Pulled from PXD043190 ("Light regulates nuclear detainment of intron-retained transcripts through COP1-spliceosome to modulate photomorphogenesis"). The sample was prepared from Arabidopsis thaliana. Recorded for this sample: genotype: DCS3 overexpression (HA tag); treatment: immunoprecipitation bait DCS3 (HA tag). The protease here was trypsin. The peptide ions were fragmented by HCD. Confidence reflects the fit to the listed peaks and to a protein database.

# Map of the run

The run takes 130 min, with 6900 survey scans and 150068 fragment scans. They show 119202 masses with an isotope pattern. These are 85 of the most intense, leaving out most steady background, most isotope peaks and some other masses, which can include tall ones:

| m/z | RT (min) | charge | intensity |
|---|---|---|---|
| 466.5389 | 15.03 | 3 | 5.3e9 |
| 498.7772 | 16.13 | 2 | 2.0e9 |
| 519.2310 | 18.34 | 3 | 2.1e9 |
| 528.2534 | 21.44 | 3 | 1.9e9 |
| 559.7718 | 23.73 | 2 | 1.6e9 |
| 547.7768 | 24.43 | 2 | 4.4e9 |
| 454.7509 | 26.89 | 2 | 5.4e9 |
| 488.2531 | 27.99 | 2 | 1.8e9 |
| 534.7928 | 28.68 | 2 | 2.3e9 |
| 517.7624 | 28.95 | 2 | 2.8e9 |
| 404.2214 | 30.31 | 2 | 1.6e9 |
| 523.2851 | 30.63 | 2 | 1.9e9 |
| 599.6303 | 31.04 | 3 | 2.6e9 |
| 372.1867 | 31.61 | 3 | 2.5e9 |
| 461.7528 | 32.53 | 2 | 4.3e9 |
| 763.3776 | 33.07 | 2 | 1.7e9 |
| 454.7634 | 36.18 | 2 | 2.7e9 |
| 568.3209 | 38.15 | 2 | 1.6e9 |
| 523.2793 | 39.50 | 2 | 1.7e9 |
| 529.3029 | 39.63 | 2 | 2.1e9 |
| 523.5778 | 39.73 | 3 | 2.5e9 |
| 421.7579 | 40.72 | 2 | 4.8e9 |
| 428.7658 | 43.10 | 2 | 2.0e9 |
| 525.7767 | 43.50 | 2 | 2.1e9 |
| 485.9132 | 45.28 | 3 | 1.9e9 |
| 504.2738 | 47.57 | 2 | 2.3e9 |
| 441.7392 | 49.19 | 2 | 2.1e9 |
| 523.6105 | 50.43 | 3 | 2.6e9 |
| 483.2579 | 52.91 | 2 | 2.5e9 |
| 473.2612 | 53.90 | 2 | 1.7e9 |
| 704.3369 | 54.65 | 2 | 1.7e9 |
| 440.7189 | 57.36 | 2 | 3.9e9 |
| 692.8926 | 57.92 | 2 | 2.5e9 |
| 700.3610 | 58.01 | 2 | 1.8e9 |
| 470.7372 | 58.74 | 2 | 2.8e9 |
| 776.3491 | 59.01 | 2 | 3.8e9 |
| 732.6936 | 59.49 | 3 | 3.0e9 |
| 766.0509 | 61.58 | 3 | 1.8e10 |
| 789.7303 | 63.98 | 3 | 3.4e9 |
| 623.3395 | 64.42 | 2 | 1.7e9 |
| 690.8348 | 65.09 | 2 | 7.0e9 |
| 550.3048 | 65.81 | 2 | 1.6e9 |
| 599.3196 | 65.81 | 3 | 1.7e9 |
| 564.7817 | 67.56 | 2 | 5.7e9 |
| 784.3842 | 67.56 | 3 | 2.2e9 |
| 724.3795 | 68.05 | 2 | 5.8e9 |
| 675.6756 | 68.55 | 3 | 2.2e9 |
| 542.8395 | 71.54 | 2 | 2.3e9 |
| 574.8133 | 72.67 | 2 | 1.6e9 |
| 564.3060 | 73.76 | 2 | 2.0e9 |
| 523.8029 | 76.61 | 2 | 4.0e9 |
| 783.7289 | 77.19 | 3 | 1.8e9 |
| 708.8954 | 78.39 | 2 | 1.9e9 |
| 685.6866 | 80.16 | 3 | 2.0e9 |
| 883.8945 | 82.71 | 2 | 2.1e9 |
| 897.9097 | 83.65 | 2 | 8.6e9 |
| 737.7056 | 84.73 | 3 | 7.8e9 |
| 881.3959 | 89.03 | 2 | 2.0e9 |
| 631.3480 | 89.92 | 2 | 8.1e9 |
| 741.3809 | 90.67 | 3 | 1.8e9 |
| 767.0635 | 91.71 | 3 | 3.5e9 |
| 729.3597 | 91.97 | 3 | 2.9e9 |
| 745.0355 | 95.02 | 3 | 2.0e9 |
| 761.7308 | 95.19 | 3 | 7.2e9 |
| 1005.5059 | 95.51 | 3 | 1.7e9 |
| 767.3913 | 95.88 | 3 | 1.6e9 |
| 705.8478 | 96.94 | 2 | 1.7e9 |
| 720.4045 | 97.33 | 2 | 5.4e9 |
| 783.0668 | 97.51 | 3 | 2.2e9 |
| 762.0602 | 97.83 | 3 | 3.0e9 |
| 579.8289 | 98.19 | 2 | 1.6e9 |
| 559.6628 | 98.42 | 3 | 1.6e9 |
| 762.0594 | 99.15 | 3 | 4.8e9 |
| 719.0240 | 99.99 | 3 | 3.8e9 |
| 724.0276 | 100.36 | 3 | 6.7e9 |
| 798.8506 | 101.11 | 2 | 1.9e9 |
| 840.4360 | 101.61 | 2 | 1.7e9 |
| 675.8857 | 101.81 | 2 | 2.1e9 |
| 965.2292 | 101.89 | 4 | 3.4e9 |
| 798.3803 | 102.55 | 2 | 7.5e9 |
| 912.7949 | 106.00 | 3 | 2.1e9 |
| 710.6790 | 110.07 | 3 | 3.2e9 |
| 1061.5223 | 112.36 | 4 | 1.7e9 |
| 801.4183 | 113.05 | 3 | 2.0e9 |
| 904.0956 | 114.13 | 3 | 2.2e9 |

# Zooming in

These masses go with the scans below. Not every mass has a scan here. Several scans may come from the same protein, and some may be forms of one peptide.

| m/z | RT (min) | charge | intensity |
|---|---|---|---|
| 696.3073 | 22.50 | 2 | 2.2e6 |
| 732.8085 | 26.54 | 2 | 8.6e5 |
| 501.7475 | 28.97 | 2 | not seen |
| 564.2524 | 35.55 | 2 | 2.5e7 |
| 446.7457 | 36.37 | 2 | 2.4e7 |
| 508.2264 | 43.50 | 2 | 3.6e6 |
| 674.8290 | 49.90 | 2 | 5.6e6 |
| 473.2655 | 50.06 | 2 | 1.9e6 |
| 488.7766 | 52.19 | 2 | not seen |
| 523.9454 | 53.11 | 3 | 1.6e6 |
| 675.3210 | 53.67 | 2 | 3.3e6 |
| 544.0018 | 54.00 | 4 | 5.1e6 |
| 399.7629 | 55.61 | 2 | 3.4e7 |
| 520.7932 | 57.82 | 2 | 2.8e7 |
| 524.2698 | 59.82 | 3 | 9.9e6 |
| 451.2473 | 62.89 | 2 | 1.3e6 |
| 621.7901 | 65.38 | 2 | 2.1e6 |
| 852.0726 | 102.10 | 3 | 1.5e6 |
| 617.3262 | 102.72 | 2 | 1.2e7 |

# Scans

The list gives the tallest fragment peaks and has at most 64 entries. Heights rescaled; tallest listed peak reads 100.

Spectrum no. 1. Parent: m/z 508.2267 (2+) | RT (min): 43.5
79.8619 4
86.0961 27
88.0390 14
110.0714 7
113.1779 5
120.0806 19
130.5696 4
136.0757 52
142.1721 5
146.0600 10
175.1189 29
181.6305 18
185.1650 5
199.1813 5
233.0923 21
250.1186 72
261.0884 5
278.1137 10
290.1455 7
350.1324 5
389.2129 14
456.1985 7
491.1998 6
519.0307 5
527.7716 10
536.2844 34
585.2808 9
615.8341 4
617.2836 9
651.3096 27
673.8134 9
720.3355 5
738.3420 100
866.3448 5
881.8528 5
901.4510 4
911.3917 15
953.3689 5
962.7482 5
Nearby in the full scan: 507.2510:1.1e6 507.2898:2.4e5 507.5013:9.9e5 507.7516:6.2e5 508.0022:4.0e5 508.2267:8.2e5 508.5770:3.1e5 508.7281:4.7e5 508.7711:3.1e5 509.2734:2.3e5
Assignment: NYSDFVDR
ID confidence: very high, 99%
From: Myosin-15 (XI-I, Q0WPU1)
Ion assignments:
y1 175.12
y2 290.15
y3 389.21
y4 536.28
y5 651.31
y6 738.34
b2 278.11
y6-H2O 720.34
b2-NH3 261.09
a2 250.12
int SDF 350.13
D immonium 88.04
F immonium 120.08
Y immonium 136.08

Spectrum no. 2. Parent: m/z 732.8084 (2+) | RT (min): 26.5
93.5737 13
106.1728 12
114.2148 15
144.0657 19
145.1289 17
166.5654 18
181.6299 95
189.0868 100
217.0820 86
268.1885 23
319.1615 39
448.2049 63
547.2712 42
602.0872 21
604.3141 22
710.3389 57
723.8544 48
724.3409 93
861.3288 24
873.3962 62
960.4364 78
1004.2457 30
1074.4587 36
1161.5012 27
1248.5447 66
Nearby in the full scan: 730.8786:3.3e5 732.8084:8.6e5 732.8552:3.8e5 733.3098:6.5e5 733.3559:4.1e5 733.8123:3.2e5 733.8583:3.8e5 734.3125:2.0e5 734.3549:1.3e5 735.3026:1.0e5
Assignment: SESSNSYYVEGDK
ID confidence: very high, 99%
From: Sodium-dependent phosphate transport protein 1, chloroplastic (ANTR1, O82390)
Ion assignments:
y3 319.16
y4 448.20
y5 547.27
y6 710.34
y7 873.40
y8 960.44
y9 1074.46
y10 1161.50
y11 1248.54
b2 217.08
a2 189.09

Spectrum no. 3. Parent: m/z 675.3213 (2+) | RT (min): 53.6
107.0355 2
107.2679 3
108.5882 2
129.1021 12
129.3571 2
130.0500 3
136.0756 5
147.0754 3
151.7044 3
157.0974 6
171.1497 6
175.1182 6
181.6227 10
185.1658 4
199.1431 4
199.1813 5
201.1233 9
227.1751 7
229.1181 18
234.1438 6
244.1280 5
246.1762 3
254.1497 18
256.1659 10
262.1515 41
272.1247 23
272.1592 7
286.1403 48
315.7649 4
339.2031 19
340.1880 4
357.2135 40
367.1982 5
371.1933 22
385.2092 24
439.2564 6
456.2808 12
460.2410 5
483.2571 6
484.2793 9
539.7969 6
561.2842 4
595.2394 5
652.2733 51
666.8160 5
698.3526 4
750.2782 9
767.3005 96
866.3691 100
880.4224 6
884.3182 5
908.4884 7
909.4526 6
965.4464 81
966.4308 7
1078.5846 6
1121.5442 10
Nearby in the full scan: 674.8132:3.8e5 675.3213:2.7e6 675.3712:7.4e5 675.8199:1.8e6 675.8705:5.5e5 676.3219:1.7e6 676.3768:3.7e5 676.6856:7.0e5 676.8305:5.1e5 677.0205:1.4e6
Assignment: LDGVVVN(+0.98)GSMDSR
ID confidence: very high, 99%
From: Cysteine desulfurase, mitochondrial (NIFS1, O49543)
Ion assignments:
y1 175.12
y2 262.15
y6 652.27
y7 767.30
y8 866.37
y9 965.45
b2 229.12
b3 286.14
b4 385.21
b5 484.28
y7-NH3 750.28
b4-H2O 367.20
a2 201.12
a4 357.21
a5 456.28
precursor-NH3 2+ 666.82
int GV-CO 129.10
int GV 157.10
int VV-CO 171.15
int VV 199.14
int GVV 256.17
int DGV 272.12
int DGVV 371.19

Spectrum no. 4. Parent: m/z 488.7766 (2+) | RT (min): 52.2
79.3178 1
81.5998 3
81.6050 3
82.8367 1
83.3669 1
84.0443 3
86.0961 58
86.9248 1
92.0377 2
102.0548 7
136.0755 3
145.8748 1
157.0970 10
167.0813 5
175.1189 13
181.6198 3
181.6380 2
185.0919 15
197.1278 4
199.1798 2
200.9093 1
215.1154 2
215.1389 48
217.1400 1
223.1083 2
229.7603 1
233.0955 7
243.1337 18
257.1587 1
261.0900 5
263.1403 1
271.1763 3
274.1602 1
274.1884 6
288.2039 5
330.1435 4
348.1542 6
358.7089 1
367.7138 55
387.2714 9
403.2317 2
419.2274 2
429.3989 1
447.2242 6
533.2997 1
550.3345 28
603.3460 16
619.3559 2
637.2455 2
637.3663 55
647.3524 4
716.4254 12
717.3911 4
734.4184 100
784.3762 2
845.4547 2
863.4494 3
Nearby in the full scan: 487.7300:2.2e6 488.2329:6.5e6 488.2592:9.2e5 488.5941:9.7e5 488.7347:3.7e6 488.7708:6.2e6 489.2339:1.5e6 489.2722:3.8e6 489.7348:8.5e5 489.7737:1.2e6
Assignment: LEPSYVLR
ID confidence: very high, 99%
From: Cysteine desulfurase, mitochondrial (NIFS1, O49543)
Ion assignments:
y1 175.12
y2 288.20
y3 387.27
y4 550.33
y5 637.37
y6 734.42
y6 2+ 367.71
b2 243.13
y2-NH3 271.18
y5-H2O 619.36
y6-NH3 717.39
y6-H2O 2+ 358.71
y7-H2O 845.45
a2 215.14
int PS-CO 157.10
int PS-H2O 167.08
int PS 185.09
int YV 263.14
int PSY-H2O 330.14
int PSY 348.15
int PSYV 447.22
E-H2O immonium 84.04
L/I immonium 86.10
E immonium 102.05
Y immonium 136.08

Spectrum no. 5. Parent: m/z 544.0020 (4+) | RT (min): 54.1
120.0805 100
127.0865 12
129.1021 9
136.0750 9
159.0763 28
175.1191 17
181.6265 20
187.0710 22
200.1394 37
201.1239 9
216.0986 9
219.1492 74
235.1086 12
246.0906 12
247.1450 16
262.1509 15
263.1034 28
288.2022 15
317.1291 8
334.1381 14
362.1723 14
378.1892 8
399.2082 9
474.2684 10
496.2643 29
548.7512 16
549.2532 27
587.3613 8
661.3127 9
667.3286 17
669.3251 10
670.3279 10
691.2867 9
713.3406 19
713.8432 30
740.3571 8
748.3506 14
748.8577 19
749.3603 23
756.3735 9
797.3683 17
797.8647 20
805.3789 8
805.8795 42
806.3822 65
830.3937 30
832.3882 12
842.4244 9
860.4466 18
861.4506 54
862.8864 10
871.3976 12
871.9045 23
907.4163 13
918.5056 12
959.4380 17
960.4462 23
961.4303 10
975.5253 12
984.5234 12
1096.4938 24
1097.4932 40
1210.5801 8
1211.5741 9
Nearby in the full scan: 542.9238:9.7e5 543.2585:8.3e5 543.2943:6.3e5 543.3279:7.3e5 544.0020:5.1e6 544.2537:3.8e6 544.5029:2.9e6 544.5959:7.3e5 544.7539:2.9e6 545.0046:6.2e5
Assignment: VFDAMNASQIHEYGNPHSR
ID confidence: very high, 99%
From: Cysteine desulfurase, mitochondrial (NIFS1, O49543)
Ion assignments:
y1 175.12
y2 262.15
y3 399.21
y4 496.26
y6 667.33
y7 830.39
y8 959.44
y9 1096.49
y9 2+ 548.75
y11 2+ 669.33
y13 2+ 748.35
y14 2+ 805.38
b2 247.15
b3 362.17
a2 219.15
int AMN 317.13
int FDA 334.14
F immonium 120.08
Y immonium 136.08
y13 2+ iso1 748.86
y13 2+ iso2 749.36

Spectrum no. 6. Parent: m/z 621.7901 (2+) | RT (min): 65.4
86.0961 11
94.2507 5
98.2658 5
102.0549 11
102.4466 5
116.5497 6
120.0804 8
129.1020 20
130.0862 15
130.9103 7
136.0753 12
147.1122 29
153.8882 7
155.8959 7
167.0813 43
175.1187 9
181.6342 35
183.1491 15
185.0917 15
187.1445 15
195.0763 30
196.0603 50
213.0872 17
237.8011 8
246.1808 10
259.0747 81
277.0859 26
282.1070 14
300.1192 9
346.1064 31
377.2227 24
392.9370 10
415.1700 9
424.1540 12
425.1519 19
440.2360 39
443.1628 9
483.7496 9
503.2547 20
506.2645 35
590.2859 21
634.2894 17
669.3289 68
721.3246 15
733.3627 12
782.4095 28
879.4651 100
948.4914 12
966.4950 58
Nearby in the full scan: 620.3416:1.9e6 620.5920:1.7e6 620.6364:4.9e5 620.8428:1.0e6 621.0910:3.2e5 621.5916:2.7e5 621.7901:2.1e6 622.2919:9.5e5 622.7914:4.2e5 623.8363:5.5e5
Assignment: EM(+15.99)SPLYEMVK
ID confidence: very high, 99%
From: Cysteine desulfurase, mitochondrial (NIFS1, O49543)
Ion assignments:
y1 147.11
y2 246.18
y3 377.22
y4 506.26
y5 669.33
y6 782.41
y7 879.47
y7 2+ 440.24
y8 966.50
y8 2+ 483.75
b2 277.09
y1-H2O 129.10
y1-NH3 130.09
y8-H2O 948.49
b2-CH4SO 213.09
b2-H2O 259.07
b3-CH4SO 300.12
b3-H2O 346.11
b4-H2O 443.16
a1 102.05
int SP-H2O 167.08
int SP 185.09
int YEM 424.15
int PLYEM 634.29
int PLYEMV 733.36
L/I immonium 86.10
Y immonium 136.08

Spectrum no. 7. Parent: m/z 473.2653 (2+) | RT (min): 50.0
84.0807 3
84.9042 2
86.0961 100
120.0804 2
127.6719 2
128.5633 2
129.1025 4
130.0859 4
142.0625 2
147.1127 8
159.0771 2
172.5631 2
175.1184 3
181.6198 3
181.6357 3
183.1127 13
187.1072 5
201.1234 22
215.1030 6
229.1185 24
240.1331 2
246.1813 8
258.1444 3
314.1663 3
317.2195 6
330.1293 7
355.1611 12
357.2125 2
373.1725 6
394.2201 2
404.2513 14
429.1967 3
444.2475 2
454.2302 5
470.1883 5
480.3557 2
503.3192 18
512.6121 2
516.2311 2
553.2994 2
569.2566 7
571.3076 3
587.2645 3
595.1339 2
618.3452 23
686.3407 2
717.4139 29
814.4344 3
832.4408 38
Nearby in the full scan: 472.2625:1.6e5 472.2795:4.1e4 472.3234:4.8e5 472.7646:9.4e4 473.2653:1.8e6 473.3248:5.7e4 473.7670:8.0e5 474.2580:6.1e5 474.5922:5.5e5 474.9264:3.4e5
Assignment: IDVDVSAVK
ID confidence: very high, 99%
From: Ras-related protein RABA1d (RABA1D, Q9SN35)
Ion assignments:
y1 147.11
y2 246.18
y3 317.22
y4 404.25
y5 503.32
y6 618.35
y7 717.41
y8 832.44
b2 229.12
y1-H2O 129.10
y1-NH3 130.09
y8-H2O 814.43
a2 201.12
int SA 159.08
int VS 187.11
int DV 215.10
int VSA-H2O 240.13
int VSA 258.14
int DVD 330.13
int VSAV 357.21
int DVSA 373.17
int DVDV 429.20
K-NH3 immonium 84.08
L/I immonium 86.10

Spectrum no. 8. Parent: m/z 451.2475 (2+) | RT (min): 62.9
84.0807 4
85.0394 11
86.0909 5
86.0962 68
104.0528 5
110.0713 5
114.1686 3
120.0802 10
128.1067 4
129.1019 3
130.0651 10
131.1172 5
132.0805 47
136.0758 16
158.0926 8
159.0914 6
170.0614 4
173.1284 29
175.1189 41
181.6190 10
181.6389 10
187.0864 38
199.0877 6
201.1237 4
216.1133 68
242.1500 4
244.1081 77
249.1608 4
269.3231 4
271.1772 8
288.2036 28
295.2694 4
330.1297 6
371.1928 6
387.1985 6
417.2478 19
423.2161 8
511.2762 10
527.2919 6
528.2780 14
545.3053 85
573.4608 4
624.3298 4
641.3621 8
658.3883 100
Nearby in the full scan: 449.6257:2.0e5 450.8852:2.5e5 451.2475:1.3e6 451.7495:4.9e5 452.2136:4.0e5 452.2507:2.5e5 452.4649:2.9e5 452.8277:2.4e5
Assignment: GWIQELR
ID confidence: very high, 98%
From: Chitinase domain-containing protein 1 (AT9943_LOCUS14513, A0A7G2EV69)
Ion assignments:
y1 175.12
y2 288.20
y3 417.25
y4 545.31
y5 658.39
b2 244.11
y1-NH3 158.09
y2-NH3 271.18
y4-H2O 527.29
y4-NH3 528.28
y5-NH3 641.36
a2 216.11
int IQ 242.15
int IQE 371.19
L/I immonium 86.10
W immonium 159.09

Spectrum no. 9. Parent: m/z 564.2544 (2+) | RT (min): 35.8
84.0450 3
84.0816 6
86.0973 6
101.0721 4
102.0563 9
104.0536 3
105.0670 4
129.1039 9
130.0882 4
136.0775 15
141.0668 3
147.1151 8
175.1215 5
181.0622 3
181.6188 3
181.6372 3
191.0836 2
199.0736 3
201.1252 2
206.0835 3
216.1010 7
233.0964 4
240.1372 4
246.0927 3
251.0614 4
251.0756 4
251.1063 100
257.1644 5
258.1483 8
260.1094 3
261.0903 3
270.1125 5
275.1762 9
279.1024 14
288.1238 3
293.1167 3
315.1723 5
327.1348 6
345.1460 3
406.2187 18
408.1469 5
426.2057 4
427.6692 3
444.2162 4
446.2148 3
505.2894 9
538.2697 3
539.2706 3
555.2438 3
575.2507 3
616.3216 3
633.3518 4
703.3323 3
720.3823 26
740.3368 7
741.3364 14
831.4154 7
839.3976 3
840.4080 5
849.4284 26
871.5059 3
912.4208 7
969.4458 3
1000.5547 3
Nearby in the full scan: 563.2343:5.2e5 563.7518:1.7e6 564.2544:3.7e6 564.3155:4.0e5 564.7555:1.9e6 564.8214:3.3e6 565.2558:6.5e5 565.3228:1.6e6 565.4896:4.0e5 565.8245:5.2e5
Assignment: DYESQVMQK
ID confidence: very high, 99%
From: hypothetical protein (AT9943_LOCUS11343, A0A7G2EMF1)
Ion assignments:
y1 147.12
y2 275.18
y3 406.22
y4 505.29
y5 633.35
y6 720.38
y7 849.43
b2 279.10
b3 408.15
y1-H2O 129.10
y1-NH3 130.09
y2-H2O 257.16
y2-NH3 258.15
y5-NH3 616.32
y7-H2O 831.42
b2-H2O 261.09
a2 251.11
int SQ 216.10
int MQ 260.11
int YE 293.12
int SQV 315.17
int ESQ-H2O 327.13
int ESQ 345.15
int ESQV 444.22
int SQVM 446.21
E-H2O immonium 84.05
K-NH3 immonium 84.08
Q immonium 101.07
E immonium 102.06
M immonium 104.05
Y immonium 136.08

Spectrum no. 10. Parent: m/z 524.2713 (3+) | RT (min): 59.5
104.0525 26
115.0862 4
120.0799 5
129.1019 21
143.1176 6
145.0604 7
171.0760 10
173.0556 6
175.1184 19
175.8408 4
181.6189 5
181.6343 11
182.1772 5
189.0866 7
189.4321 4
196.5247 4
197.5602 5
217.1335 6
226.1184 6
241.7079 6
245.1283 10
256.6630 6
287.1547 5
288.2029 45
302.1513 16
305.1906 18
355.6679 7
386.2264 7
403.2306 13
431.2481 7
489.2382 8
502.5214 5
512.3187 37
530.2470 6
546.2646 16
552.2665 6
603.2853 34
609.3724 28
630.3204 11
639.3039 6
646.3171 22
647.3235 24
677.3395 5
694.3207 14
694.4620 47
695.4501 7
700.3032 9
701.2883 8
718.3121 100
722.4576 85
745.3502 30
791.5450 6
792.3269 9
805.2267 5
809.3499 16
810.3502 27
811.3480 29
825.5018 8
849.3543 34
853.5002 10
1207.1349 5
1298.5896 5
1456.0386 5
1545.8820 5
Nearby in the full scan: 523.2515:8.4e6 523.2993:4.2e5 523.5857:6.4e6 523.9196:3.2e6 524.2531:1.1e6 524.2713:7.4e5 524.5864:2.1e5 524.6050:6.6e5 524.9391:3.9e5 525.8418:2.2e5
Assignment: IRLEPLMN(+0.98)GGGQER
ID confidence: very high, 99%
From: Cysteine desulfurase, mitochondrial (NIFS1, O49543)
Ion assignments:
y1 175.12
y4 489.24
y4 2+ 245.13
y5 546.26
y6 603.29
y6 2+ 302.15
y7 718.31
y8 849.35
y10 2+ 530.25
b4 512.32
b4 2+ 256.66
b5 609.37
b5 2+ 305.19
b6 722.46
b7 853.50
y7-H2O 700.30
y7-NH3 701.29
a6 694.46
a7 825.50
int N(+0.98)G-CO 145.06
int N(+0.98)G 173.06
M immonium 104.05

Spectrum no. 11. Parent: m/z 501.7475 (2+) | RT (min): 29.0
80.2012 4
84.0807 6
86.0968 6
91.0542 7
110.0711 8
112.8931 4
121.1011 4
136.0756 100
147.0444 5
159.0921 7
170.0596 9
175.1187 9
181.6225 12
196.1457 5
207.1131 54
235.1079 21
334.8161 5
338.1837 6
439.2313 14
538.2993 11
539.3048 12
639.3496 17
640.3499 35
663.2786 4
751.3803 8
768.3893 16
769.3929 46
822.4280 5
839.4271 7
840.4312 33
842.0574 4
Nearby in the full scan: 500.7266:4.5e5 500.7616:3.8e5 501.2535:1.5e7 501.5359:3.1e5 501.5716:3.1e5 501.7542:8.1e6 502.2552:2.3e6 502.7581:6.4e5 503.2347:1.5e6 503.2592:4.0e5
Assignment: YAETVTYR
ID confidence: very high, 99%
From: Serine/threonine protein phosphatase 2A regulatory subunit B''beta (B''BETA, Q5QIT3) (or a close relative)
Ion assignments:
y1 175.12
y2 338.18
y3 439.23
y4 538.30
y5 639.35
y6 768.39
y7 839.43
b2 235.11
a2 207.11
Y immonium 136.08

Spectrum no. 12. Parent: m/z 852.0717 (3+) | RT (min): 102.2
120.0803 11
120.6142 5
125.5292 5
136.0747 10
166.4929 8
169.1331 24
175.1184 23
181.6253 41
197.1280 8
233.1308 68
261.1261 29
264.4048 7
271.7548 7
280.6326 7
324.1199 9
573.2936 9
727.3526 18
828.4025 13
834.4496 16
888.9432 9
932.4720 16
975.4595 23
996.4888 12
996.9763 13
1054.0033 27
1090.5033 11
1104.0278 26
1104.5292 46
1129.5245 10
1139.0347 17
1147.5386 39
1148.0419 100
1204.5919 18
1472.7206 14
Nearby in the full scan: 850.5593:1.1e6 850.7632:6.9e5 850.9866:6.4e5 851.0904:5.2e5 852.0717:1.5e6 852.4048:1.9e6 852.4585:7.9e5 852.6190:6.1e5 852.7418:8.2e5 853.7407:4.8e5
Assignment: M(+15.99)LSTNESFRPTALDFTGSNFFR
ID confidence: high, 90%
From: SCY1-like protein 2 B (SCYL2B, Q9C9H8)
Ion assignments:
y1 175.12
y6 727.35
y7 828.40
y8 975.46
y9 1090.50
y13 1472.72
y17 2+ 996.49
y19 2+ 1104.03
y20 2+ 1147.54
b2 261.13
y20-NH3 2+ 1139.03
b2-CH4SO 197.13
a2 233.13
F immonium 120.08
y19 2+ iso1 1104.53
y20 2+ iso1 1148.04

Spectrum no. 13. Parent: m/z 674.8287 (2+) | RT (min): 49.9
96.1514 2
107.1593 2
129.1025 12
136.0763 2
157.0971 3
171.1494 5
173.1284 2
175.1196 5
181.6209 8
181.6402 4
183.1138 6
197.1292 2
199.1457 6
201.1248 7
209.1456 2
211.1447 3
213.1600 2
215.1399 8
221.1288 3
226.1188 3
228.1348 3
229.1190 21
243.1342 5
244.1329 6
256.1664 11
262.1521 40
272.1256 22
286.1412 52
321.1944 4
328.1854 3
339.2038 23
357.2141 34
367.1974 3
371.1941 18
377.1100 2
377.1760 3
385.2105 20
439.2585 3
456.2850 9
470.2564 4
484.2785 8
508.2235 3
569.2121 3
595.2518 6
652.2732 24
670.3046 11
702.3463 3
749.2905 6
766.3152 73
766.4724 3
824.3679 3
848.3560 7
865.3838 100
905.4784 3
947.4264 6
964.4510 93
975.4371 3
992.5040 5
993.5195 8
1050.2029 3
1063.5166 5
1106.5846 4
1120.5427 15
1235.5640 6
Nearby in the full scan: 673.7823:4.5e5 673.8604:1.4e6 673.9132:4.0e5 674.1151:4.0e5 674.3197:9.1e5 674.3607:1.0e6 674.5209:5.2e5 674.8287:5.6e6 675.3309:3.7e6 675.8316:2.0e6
Relative to scan 3, the neutral mass is about 0.99 Da lighter. Recurring here: that scan's b2, b3, b4, b5, y1, y2 and y6. Moved by the same mass: that scan's y7 to 766.32, y8 to 865.38, y9 to 964.45.
Assignment: LDGVVVNGSMDSR
ID confidence: very high, 99%
From: Cysteine desulfurase, mitochondrial (NIFS1, O49543)
Ion assignments:
y1 175.12
y2 262.15
y3 377.18
y4 508.22
y5 595.25
y6 652.27
y7 766.32
y8 865.38
y9 964.45
y10 1063.52
y11 1120.54
y12 1235.56
b2 229.12
b3 286.14
b4 385.21
b5 484.28
y7-NH3 749.29
y8-NH3 848.36
y9-NH3 947.43
b4-H2O 367.20
a2 201.12
a4 357.21
a5 456.29
int GV-CO 129.10
int GV 157.10
int VV-CO 171.15
int VV 199.15
int GVV 256.17
int DGV 272.13
int DGVV 371.19

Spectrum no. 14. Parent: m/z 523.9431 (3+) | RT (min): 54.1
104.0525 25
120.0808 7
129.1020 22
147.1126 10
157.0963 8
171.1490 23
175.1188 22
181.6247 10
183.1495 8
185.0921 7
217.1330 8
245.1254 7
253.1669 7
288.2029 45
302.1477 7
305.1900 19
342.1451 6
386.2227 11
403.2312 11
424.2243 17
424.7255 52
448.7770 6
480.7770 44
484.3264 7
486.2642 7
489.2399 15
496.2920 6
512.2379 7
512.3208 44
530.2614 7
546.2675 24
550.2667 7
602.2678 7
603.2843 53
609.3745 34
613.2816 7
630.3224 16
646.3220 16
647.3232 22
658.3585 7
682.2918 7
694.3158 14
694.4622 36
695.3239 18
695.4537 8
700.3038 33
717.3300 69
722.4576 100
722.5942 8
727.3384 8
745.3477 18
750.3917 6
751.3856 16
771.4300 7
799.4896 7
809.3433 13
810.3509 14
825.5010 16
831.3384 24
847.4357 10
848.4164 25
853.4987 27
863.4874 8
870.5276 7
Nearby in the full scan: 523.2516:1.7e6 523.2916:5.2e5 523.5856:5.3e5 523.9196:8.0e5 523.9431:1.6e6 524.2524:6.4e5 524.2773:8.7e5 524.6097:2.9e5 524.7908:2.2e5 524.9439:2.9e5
Compared with scan 10, this peptide measures about 0.98 Da lighter. Recurring here: scan 10's b6, b7, y1, y4, y4 2+, y5, y6 and y6 2+. Moved by the same mass: scan 10's y7 to 717.33.
Assignment: IRLEPLMNGGGQER
ID confidence: very high, 99%
From: Cysteine desulfurase, mitochondrial (NIFS1, O49543)
Ion assignments:
y1 175.12
y4 489.24
y4 2+ 245.13
y5 546.27
y6 603.28
y6 2+ 302.15
y7 717.33
b4 512.32
b5 609.37
b5 2+ 305.19
b6 722.46
b7 853.50
y7-NH3 700.30
y8-NH3 831.34
b2-NH3 253.17
a4 484.33
a6 694.46
a7 825.50
int RLEP 496.29
M immonium 104.05

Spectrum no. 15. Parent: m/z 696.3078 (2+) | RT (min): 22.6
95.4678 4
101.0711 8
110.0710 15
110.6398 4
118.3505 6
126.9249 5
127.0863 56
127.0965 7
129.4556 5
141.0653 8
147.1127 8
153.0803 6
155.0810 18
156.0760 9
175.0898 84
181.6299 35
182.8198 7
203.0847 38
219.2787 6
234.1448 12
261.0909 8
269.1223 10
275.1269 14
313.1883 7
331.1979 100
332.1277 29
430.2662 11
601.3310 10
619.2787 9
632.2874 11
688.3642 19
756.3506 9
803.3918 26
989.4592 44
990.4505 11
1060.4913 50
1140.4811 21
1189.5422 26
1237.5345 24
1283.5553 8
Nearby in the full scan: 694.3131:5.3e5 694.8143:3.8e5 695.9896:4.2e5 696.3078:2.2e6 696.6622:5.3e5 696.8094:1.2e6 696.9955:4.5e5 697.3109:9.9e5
Assignment: AMEAGEDSGNVPSK
ID confidence: very high, 99%
From: Ras-related protein RABA1d (RABA1D, Q9SN35)
Ion assignments:
y1 147.11
y2 234.14
y3 331.20
y4 430.27
y6 601.33
y7 688.36
y8 803.39
y10 989.46
y11 1060.49
y12 1189.54
b2 203.08
b3 332.13
y3-H2O 313.19
a2 175.09
int ME 261.09

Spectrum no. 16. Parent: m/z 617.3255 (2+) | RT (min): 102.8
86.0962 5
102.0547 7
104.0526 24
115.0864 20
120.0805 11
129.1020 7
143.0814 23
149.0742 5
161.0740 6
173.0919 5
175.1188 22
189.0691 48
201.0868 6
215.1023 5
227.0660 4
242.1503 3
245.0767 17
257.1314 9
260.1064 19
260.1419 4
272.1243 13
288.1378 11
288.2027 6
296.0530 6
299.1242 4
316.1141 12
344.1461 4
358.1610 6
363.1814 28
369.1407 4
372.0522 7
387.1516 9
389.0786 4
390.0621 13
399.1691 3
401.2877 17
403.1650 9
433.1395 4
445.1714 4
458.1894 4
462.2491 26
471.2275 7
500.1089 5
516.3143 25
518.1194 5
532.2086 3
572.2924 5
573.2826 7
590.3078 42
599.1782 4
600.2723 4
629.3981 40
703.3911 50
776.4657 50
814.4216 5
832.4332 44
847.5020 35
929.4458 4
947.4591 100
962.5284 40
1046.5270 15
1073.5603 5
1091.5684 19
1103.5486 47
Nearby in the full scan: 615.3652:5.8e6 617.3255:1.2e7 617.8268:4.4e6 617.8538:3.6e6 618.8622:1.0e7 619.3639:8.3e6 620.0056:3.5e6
Assignment: AAEDAFLDLIR
ID confidence: very high, 99%
From: SCY1-like protein 2 B (SCYL2B, Q9C9H8) (or a close relative)
Ion assignments:
y1 175.12
y2 288.20
y3 401.29
y4 516.31
y5 629.40
y6 776.47
y7 847.50
y8 962.53
y9 1091.57
b2 143.08
b3 272.12
b4 387.15
b5 458.19
y9-H2O 1073.56
b4-H2O 369.14
a2 115.09
int AED 316.11
L/I immonium 86.10
E immonium 102.05
F immonium 120.08

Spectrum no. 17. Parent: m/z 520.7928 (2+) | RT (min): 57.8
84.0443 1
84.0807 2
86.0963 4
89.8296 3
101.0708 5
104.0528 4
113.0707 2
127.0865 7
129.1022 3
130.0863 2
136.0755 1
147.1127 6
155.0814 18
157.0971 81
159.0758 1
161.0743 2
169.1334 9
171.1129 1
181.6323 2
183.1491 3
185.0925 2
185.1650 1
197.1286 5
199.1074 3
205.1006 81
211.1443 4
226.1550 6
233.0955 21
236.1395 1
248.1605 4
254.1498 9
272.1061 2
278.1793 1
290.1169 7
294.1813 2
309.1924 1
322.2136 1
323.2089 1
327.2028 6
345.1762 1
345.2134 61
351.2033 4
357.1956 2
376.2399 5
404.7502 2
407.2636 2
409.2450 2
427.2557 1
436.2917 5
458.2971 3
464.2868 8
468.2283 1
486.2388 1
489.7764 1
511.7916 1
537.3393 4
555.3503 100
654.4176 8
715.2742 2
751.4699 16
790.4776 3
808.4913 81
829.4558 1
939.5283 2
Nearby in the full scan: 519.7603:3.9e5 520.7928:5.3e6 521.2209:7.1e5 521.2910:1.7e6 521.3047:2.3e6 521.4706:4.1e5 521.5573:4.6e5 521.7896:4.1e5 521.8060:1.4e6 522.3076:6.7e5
Assignment: TMGPVPLPTK
ID confidence: very high, 99%
From: Small ribosomal subunit protein uS10c (RPS10, Q9LK61)
Ion assignments:
y1 147.11
y2 248.16
y3 345.21
y4 458.30
y5 555.35
y5 2+ 278.18
y6 654.42
y7 751.47
y7 2+ 376.24
y8 808.49
y8 2+ 404.75
y9 939.53
b2 233.10
b3 290.12
b5 486.24
y1-H2O 129.10
y1-NH3 130.09
y3-H2O 327.20
y5-H2O 537.34
y8-H2O 790.48
b3-H2O 272.11
b5-H2O 468.23
a2 205.10
precursor-H2O 2+ 511.79
int GP-CO 127.09
int GP 155.08
int PV-CO 169.13
int PT-CO 171.11
int PL-CO 183.15
int PV 197.13
int PT 199.11
int PL 211.14
int GPV 254.15
int PVP 294.18
int GPVP 351.20
int PVPL 407.26
int PLPT 409.25
K-NH3 immonium 84.08
L/I immonium 86.10
M immonium 104.05

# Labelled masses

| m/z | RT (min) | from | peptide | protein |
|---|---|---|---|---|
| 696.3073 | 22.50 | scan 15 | AMEAGEDSGNVPSK | RABA1D |
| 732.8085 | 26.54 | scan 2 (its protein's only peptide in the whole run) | SESSNSYYVEGDK | ANTR1 (rests on one peptide) |
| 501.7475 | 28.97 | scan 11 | YAETVTYR | B''BETA (or a close relative) |
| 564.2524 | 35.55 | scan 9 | DYESQVMQK | hypothetical protein (A0A7G2EMF1) |
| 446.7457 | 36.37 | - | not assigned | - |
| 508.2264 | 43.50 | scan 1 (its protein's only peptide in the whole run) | NYSDFVDR | XI-I (rests on one peptide) |
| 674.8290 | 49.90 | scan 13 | LDGVVVNGSMDSR | NIFS1 |
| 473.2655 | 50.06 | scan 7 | IDVDVSAVK | RABA1D |
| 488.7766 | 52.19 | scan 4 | LEPSYVLR | NIFS1 |
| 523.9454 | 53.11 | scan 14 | IRLEPLMNGGGQER | NIFS1 |
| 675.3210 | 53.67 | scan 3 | LDGVVVN(+0.98)GSMDSR | NIFS1 |
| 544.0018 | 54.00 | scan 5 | VFDAMNASQIHEYGNPHSR | NIFS1 |
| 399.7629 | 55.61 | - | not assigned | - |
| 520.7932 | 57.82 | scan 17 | TMGPVPLPTK | RPS10 |
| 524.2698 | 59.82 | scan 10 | IRLEPLMN(+0.98)GGGQER | NIFS1 |
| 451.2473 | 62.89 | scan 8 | GWIQELR | Chitinase domain-containing protein 1 (A0A7G2EV69) |
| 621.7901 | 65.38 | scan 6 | EM(+15.99)SPLYEMVK | NIFS1 |
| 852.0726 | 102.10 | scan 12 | M(+15.99)LSTNESFRPTALDFTGSNFFR | SCYL2B |
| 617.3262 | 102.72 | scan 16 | AAEDAFLDLIR | SCYL2B (or a close relative) |

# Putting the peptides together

- Scans 3, 4, 5, 6, 10, 13 and 14: 5 peptides of Cysteine desulfurase, mitochondrial (NIFS1, O49543). These scans cover residues 69-87, 272-285, 333-345, 382-389 and 431-440 of its 453 residues.
- Scans 7 and 15: 2 peptides of Ras-related protein RABA1d (RABA1D, Q9SN35). These scans cover residues 182-195 and 199-207 of its 214 residues.
- Scans 12 and 16: 2 peptides of SCY1-like protein 2 B (SCYL2B, Q9C9H8). These scans cover residues 95-105 and 323-344 of its 909 residues. 1 of the peptides could also come from a close relative.